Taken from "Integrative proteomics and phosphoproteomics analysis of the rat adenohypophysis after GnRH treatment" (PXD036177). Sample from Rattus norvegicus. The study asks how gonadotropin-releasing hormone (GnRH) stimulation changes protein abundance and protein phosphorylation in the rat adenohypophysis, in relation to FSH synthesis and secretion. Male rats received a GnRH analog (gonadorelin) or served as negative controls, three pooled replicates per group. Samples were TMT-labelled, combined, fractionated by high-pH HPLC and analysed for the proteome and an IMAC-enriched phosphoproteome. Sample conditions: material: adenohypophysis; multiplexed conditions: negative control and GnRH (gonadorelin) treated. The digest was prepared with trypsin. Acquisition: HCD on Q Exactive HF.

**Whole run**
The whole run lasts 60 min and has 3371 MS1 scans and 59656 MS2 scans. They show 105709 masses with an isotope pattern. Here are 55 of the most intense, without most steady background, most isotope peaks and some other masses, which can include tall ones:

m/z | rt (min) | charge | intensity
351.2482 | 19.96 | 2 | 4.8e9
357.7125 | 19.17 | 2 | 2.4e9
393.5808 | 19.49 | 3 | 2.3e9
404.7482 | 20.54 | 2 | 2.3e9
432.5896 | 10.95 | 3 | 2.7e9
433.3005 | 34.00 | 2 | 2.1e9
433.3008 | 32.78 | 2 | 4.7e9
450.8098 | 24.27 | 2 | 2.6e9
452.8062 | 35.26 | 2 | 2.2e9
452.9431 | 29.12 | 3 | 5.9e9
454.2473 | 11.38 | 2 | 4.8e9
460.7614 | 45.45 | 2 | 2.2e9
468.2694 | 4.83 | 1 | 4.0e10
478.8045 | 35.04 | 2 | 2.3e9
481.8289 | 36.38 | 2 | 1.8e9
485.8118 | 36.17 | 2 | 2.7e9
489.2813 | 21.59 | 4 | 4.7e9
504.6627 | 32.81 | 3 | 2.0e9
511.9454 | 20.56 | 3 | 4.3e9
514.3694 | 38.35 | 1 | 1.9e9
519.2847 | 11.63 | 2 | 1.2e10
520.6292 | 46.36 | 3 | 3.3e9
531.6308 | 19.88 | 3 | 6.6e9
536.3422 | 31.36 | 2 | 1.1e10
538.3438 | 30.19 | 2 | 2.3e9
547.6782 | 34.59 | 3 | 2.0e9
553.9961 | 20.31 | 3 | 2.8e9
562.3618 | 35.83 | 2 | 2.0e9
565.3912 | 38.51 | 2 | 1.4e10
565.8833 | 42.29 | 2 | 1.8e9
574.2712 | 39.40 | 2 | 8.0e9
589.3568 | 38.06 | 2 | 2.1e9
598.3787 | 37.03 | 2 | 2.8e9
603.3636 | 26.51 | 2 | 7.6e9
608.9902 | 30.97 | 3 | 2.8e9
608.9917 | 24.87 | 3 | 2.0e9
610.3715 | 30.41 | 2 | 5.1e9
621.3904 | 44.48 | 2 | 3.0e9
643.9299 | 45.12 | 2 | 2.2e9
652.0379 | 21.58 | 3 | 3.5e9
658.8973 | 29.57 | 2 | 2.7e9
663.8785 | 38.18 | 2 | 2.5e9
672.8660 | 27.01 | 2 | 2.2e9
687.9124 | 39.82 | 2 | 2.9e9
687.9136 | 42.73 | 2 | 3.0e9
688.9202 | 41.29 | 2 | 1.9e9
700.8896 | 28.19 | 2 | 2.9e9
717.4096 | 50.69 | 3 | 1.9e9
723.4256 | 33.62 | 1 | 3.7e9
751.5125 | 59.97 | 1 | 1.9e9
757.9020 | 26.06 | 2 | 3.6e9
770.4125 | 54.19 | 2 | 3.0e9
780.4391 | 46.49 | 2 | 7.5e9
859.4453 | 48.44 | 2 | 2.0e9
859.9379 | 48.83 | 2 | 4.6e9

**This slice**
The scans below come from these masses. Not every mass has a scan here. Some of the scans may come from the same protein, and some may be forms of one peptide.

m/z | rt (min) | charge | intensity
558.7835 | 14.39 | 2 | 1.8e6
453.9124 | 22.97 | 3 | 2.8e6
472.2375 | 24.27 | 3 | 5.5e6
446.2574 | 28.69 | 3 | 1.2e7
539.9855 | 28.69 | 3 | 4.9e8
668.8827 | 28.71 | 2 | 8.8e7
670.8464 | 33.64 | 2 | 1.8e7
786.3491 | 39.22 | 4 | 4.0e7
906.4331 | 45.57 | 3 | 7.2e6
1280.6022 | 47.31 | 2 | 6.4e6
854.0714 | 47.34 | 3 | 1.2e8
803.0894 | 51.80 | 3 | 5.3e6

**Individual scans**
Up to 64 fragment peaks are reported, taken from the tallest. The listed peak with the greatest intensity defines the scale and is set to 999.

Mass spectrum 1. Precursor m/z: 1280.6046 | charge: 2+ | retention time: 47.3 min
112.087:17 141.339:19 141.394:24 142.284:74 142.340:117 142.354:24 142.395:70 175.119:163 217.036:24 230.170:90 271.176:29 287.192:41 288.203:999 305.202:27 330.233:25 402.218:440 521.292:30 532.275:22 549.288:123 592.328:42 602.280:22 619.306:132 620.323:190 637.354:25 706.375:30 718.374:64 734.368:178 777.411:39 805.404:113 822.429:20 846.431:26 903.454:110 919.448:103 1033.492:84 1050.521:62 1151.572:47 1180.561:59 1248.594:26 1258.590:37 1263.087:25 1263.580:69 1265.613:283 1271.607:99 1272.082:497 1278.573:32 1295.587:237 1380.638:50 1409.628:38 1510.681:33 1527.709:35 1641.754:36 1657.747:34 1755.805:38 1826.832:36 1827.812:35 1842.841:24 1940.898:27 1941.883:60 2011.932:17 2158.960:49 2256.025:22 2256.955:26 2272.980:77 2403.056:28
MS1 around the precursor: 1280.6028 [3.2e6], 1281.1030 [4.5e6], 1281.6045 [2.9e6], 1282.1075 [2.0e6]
Match: [+229.1629]-GDFANANNFDNTFGQVSEDLR (very high)
From: Fibrinogen alpha chain (Fga, P06399)
Marked peaks:
112.09 immonium R-17
175.12 y(1)
230.17 cleaved tag
271.18 y(2)-17
287.19 b(1)
288.20 y(2)
402.22 b(2)
521.29 a(3)
532.28 y(4)
549.29 b(3)
592.33 a(4)
602.28 y(5)-17
619.31 y(5)
620.32 b(4)
706.38 a(5)
718.37 y(6)
734.37 b(5)
777.41 a(6)
805.40 b(6)
846.43 y(7)
903.45 y(8)
919.45 b(7)
1033.49 b(8)
1050.52 y(9)
1151.57 y(10)
1180.56 b(9)
1248.59 y(11)-17
1265.61 y(11)
1272.08 precursor-17^2
1295.59 b(10)
1380.64 y(12)
1409.63 b(11)
1510.68 b(12)
1527.71 y(13)
1641.75 y(14)
1657.75 b(13)
1755.81 y(15)
1826.83 y(16)
1842.84 b(15)
1941.88 b(16)
2272.98 b(19)

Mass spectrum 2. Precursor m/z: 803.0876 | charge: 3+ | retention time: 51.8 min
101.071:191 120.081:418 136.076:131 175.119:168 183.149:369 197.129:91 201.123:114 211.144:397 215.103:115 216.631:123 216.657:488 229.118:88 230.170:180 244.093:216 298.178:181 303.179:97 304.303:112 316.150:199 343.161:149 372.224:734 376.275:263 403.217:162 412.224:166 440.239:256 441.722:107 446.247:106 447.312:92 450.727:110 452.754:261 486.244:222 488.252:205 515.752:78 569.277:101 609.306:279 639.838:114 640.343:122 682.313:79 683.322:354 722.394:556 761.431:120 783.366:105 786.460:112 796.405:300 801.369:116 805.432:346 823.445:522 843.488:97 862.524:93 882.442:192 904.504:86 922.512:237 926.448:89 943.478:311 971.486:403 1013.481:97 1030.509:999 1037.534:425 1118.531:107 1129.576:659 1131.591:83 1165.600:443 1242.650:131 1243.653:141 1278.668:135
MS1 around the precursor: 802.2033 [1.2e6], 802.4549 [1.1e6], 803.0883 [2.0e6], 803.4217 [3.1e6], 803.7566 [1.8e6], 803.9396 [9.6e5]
Match: [+229.1629]-TDYLTVDQLVSFLNEHQR (very high)
From: 1-phosphatidylinositol 4,5-bisphosphate phosphodiesterase beta-4 (Plcb4, Q9QW07)
Marked peaks:
101.07 immonium Q
120.08 immonium F
136.08 immonium Y
175.12 y(1)
201.12 int TV
215.10 int VD
230.17 cleaved tag
244.09 int DQ
303.18 y(2)
316.15 int TVD
343.16 int VDQ
440.24 y(3)
446.25 b(2)
515.75 y(8)^2
569.28 y(4)
609.31 b(3)
683.32 y(5)
722.39 b(4)
796.41 y(6)
805.43 b(5)-18
823.45 b(5)
904.50 b(6)-18
922.51 b(6)
926.45 y(7)-17
943.48 y(7)
1013.48 y(8)-17
1030.51 y(8)
1037.53 b(7)
1129.58 y(9)
1165.60 b(8)
1242.65 y(10)
1243.65 y(10) 13C
1278.67 b(9)

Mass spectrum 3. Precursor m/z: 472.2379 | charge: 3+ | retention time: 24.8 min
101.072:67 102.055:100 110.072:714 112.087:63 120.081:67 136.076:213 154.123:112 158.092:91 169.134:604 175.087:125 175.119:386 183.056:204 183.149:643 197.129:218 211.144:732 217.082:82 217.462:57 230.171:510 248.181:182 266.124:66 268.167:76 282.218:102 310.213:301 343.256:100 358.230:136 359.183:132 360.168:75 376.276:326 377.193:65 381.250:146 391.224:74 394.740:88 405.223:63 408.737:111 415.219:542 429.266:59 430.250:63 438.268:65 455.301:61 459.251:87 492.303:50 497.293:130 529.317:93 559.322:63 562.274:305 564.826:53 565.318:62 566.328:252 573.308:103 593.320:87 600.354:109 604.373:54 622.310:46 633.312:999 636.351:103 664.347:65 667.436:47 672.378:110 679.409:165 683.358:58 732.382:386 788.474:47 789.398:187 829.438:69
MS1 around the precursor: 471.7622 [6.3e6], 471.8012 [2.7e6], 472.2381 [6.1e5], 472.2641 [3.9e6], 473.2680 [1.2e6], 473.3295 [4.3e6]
Match: [+229.1629]-EAYAEYHFR (very high)
From: Fibrinogen alpha chain (Fga, P06399)
Marked peaks:
102.06 immonium E
110.07 immonium H
112.09 immonium R-17
120.08 immonium F
136.08 immonium Y
158.09 y(1)-17
175.12 y(1)
230.17 cleaved tag
430.25 b(2)
459.25 y(3)
565.32 a(3)
593.32 b(3)
622.31 y(4)
636.35 a(4)
664.35 b(4)

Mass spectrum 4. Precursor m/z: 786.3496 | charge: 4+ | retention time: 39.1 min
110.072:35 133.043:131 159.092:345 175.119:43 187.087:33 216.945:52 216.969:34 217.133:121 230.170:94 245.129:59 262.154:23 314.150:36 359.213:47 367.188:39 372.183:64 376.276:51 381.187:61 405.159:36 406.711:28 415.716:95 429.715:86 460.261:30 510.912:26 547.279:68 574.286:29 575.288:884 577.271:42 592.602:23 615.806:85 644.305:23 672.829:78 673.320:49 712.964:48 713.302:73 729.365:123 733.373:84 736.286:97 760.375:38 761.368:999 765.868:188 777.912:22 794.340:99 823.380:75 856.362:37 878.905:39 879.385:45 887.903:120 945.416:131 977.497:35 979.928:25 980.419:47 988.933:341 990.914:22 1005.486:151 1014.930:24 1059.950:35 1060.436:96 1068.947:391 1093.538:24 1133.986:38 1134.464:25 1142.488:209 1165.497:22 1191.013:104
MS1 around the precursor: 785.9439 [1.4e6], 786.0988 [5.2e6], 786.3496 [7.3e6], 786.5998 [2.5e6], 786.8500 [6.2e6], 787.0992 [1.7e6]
Match: [+229.1629]-ETDWPFC[+57.0215]SDEDWNHK[+229.1629]C[+57.0215]PSGC[+57.0215]R selected as M+1 (very high)
From: Fibrinogen alpha chain (Fga, P06399)
Marked peaks:
110.07 immonium H
133.04 immonium C(cam)
159.09 immonium W
175.12 y(1)
217.13 int PF-28
230.17 cleaved tag
245.13 int PF
359.21 b(1)
405.16 int PFC[+57.0215]
460.26 b(2)
510.91 y(10)^3
547.28 y(7)^2
575.29 b(3)
615.81 y(8)^2
672.83 y(9)^2
712.96 y(15)^3
713.30 y(15)^3 13C
733.37 a(4)
736.29 y(6)
761.37 b(4)
765.87 y(10)^2
794.34 y(17)^3
823.38 y(11)^2
856.36 y(18)^3
878.91 y(12)-18^2
879.39 y(12)-17^2
887.90 y(12)^2
945.42 y(13)^2
977.50 a(6)
979.93 y(14)-18^2
980.42 y(14)-17^2
988.93 y(14)^2
1005.49 b(6)
1059.95 y(15)-18^2
1060.44 y(15)-17^2
1068.95 y(15)^2
1093.54 y(7)
1142.49 y(16)^2
1191.01 y(17)^2

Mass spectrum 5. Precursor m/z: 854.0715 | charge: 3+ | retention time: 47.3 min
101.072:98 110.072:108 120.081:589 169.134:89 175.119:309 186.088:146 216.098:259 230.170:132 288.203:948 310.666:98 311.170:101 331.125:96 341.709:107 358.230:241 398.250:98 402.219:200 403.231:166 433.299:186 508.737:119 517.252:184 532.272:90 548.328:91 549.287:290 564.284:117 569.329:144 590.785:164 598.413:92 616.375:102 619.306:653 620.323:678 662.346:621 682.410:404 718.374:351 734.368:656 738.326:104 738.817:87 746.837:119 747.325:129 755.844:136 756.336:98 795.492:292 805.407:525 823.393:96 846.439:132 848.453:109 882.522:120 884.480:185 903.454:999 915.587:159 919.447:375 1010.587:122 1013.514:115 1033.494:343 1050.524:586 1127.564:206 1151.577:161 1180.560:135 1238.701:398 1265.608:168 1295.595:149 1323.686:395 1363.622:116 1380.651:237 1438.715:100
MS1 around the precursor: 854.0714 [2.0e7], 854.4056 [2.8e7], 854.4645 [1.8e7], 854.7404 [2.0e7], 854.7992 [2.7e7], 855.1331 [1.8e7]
Same neutral mass as scan 1, in a different charge state and at about the same time. The peaks in common include that scan's y(5), y(6), y(7), y(8), y(9), y(10), y(11) and y(12).
Match: [+229.1629]-GDFANANNFDNTFGQVSEDLR (very high)
From: Fibrinogen alpha chain (Fga, P06399)
Marked peaks:
101.07 immonium Q
120.08 immonium F
175.12 y(1)
186.09 int AN
216.10 int NT
230.17 cleaved tag
288.20 y(2)
331.13 int DNT
402.22 b(2)
403.23 y(3)
517.25 y(9)-17^2
532.27 y(4)
549.29 b(3)
619.31 y(5)
620.32 b(4)
718.37 y(6)
734.37 b(5)
755.84 y(13)-17^2
805.41 b(6)
846.44 y(7)
903.45 y(8)
919.45 b(7)
1033.49 b(8)
1050.52 y(9)
1151.58 y(10)
1180.56 b(9)
1265.61 y(11)
1295.60 b(10)
1363.62 y(12)-17
1380.65 y(12)
Probably co-isolated: [+229.1629]-QPNIISQLDPVNEHMLNTIR/3 at m/z 854.47, with b(3) 569.33, y(5) 616.38, b(4) 682.41, b(5) 795.49, b(6) 882.52, y(7) 884.48, b(7) 1010.59, y(9) 1127.56, b(9) 1238.70, y(11) 1323.69, y(12) 1438.72

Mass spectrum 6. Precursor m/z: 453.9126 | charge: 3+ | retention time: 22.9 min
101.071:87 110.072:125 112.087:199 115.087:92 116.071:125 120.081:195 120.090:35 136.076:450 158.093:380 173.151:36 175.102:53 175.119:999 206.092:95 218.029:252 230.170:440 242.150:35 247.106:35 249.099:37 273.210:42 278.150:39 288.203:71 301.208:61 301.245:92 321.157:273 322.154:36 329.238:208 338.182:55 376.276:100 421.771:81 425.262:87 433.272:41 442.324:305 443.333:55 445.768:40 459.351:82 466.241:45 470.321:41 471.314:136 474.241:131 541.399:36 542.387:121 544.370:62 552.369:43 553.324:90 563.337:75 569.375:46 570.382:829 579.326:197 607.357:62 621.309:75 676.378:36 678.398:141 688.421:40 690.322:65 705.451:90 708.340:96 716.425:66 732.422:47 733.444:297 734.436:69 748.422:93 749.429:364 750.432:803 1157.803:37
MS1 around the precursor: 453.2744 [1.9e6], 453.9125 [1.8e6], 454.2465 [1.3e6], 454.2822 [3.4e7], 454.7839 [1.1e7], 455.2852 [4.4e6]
Match: [+229.1629]-DEFSVQHIR (very high)
From: Tetratricopeptide repeat protein 19, mitochondrial (Ttc19, D4A6D7)
Marked peaks:
101.07 immonium Q
110.07 immonium H
112.09 immonium R-17
120.08 immonium F
158.09 y(1)-17
175.12 y(1)
230.17 cleaved tag
288.20 y(2)
425.26 y(3)
474.24 b(2)
553.32 y(4)
621.31 b(3)
708.34 b(4)

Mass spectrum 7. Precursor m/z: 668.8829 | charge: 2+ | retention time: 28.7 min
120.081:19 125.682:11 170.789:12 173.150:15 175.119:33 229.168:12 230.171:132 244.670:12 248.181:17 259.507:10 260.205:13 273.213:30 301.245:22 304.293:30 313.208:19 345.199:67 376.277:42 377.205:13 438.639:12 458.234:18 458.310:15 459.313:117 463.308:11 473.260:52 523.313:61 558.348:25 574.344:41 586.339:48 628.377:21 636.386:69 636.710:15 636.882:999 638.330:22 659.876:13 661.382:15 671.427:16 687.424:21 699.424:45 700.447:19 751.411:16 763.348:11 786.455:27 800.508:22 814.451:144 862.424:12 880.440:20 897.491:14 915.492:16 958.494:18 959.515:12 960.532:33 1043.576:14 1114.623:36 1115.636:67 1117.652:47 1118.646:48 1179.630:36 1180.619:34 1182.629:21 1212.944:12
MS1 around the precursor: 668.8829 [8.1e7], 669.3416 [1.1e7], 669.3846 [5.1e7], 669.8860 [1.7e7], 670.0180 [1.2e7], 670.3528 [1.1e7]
Match: [+229.1629]-DQLIDM[+15.9949]K[+229.1629] (very high)
From: Fibrinogen alpha chain (Fga, P06399)
Marked peaks:
230.17 cleaved tag
345.20 b(1)
376.28 y(1)
459.31 y(2)-64
473.26 b(2)
523.31 y(2)
558.35 a(3)
574.34 y(3)-64
586.34 b(3)
636.88 precursor-64^2
638.33 y(3)
659.88 precursor-18^2
671.43 a(4)
687.42 y(4)-64
699.42 b(4)
751.41 y(4)
786.46 a(5)
800.51 y(5)-64
814.45 b(5)
897.49 b(6)-64

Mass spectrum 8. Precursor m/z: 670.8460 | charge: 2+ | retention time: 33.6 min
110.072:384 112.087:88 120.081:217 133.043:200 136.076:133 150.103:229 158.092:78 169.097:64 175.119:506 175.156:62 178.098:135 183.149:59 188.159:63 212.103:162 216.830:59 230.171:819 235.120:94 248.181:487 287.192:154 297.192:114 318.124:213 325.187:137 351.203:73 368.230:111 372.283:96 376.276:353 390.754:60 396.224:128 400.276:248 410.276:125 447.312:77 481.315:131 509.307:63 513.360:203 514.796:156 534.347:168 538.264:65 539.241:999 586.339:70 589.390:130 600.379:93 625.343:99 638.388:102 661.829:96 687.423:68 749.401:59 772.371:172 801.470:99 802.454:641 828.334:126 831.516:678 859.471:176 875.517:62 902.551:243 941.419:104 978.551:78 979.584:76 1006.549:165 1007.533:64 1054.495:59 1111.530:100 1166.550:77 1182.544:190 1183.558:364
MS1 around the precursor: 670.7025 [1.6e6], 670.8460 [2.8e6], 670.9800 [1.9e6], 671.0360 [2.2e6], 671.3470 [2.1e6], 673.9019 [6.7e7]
Match: [+229.1629]-GLISSDGFC[+57.0215]R (very high)
From: 1-phosphatidylinositol 4,5-bisphosphate phosphodiesterase beta-4 (Plcb4, Q9QW07)
Marked peaks:
112.09 immonium R-17
120.08 immonium F
133.04 immonium C(cam)
158.09 y(1)-17
175.12 y(1)
230.17 cleaved tag
287.19 b(1)
318.12 y(2)-17
372.28 a(2)
400.28 b(2)
513.36 b(3)
539.24 y(4)
687.42 b(5)
802.45 b(6)
828.33 y(7)
859.47 b(7)
941.42 y(8)
978.55 a(8)
1006.55 b(8)
1054.50 y(9)

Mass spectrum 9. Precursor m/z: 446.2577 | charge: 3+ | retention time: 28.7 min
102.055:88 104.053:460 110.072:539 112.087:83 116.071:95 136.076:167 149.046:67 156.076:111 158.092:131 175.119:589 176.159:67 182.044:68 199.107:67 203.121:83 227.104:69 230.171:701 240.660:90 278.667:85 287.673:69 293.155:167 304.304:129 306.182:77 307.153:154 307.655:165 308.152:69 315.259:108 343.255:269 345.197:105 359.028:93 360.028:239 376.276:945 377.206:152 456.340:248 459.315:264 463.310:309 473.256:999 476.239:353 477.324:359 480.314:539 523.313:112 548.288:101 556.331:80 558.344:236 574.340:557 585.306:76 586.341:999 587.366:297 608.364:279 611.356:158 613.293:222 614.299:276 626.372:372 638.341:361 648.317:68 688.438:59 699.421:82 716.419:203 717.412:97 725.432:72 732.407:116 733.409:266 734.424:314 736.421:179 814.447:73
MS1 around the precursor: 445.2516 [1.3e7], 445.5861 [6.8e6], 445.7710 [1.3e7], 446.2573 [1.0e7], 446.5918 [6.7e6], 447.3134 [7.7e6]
Same neutral mass as scan 7, at another charge and at about the same time. Recurring here: scan 7's b(1), b(2), b(3), b(4), b(5), y(1), y(2) and y(3).
Match: [+229.1629]-DQLIDM[+15.9949]K[+229.1629] (very high)
From: Fibrinogen alpha chain (Fga, P06399)
Marked peaks:
104.05 immonium M
230.17 cleaved tag
345.20 b(1)
376.28 y(1)
459.32 y(2)-64
473.26 b(2)
523.31 y(2)
558.34 a(3)
574.34 y(3)-64
586.34 b(3)
638.34 y(3)
699.42 b(4)
733.41 y(4)-18
814.45 b(5)

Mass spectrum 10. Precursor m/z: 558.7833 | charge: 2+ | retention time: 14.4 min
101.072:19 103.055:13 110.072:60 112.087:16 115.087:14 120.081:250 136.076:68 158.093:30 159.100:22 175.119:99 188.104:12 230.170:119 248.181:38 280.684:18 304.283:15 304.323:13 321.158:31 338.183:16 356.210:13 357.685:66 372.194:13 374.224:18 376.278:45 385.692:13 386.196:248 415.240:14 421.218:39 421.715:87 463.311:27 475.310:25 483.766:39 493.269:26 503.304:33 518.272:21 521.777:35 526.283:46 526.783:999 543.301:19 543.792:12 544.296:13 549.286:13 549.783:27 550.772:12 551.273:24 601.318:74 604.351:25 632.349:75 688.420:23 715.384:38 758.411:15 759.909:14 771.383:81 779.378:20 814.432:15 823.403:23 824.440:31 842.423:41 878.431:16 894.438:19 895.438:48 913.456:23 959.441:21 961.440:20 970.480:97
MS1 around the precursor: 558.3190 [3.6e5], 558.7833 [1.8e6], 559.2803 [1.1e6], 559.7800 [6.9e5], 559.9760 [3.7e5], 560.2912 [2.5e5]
Match: [+229.1629]-SSVEM[+15.9949]YR (high)
From: 1-phosphatidylinositol 4,5-bisphosphate phosphodiesterase beta-4 (Plcb4, Q9QW07) (or a close relative)
Marked peaks:
112.09 immonium R-17
136.08 immonium Y
158.09 y(1)-17
175.12 y(1)
230.17 cleaved tag
321.16 y(2)-17
338.18 y(2)
421.22 y(3)-64
475.31 a(3)
503.30 b(3)
526.78 precursor-64^2
549.78 precursor-18^2
604.35 a(4)
632.35 b(4)
715.38 b(5)-64
779.38 b(5)

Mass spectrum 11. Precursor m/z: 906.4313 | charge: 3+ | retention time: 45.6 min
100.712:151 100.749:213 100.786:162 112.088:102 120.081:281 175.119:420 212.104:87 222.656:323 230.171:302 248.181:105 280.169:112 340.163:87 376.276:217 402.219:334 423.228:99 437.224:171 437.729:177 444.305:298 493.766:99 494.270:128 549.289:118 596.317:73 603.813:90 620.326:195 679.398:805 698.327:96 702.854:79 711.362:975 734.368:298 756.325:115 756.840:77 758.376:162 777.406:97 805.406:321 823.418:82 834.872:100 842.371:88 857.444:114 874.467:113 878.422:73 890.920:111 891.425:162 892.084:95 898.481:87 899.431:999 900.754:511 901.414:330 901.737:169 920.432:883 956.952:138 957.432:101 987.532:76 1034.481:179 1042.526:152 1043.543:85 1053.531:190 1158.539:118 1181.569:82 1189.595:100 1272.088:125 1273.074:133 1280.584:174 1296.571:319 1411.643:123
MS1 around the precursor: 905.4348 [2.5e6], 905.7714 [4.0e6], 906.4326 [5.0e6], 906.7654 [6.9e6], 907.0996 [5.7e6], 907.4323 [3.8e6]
Compared with scan 1, the neutral mass is about 157.08 Da heavier. Recurring here: that scan's b(2), b(3), b(4), b(5), b(6) and y(1).
Match: [+229.1629]-GDFANAN[+0.9840]NFDNTFGQVSEDLRR (very high)
From: Fibrinogen alpha chain (Fga, P06399)
Marked peaks:
112.09 immonium R-17
120.08 immonium F
175.12 y(1)
222.66 y(3)^2
230.17 cleaved tag
280.17 y(4)^2
402.22 b(2)
444.31 y(3)
549.29 b(3)
603.81 y(10)^2
620.33 b(4)
702.85 y(12)-17^2
711.36 y(12)^2
734.37 b(5)
758.38 y(6)-17
777.41 a(6)
805.41 b(6)
857.44 y(7)-17
890.92 y(15)-17^2
891.43 y(15)-17^2 13C
899.43 y(15)^2
900.75 precursor-17^3
920.43 b(7)
956.95 y(16)^2
1034.48 b(8)
1042.53 y(9)-17
1158.54 y(20)^2
1189.60 y(10)-17
1272.09 b(21)^2
1296.57 b(10)

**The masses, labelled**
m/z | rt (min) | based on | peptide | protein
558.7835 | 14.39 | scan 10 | [+229.1629]-SSVEM[+15.9949]YR | Plcb4 (or a close relative)
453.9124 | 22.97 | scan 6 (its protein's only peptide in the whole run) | [+229.1629]-DEFSVQHIR | Ttc19 (rests on one peptide)
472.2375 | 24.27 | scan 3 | [+229.1629]-EAYAEYHFR | Fga
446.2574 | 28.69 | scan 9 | [+229.1629]-DQLIDM[+15.9949]K[+229.1629] | Fga
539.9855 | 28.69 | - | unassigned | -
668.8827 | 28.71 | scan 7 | [+229.1629]-DQLIDM[+15.9949]K[+229.1629] | Fga
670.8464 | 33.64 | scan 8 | [+229.1629]-GLISSDGFC[+57.0215]R | Plcb4
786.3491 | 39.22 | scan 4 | [+229.1629]-ETDWPFC[+57.0215]SDEDWNHK[+229.1629]C[+57.0215]PSGC[+57.0215]R selected as M+1 | Fga
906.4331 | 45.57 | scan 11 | [+229.1629]-GDFANAN[+0.9840]NFDNTFGQVSEDLRR | Fga
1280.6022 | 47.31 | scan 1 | [+229.1629]-GDFANANNFDNTFGQVSEDLR | Fga
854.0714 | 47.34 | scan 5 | [+229.1629]-GDFANANNFDNTFGQVSEDLR | Fga
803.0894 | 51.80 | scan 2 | [+229.1629]-TDYLTVDQLVSFLNEHQR | Plcb4

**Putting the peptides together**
- Scans 1, 3, 4, 5, 7, 9 and 11: 5 peptides of Fibrinogen alpha chain (Fga, P06399). These scans cover residues 50-70, 116-137, 162-168 and 651-659 of its 782 residues.
- Scans 2, 8 and 10: 3 peptides of 1-phosphatidylinositol 4,5-bisphosphate phosphodiesterase beta-4 (Plcb4, Q9QW07). These scans cover residues 234-251, 285-294 and 341-347 of its 1175 residues. 1 of the peptides could also come from a close relative.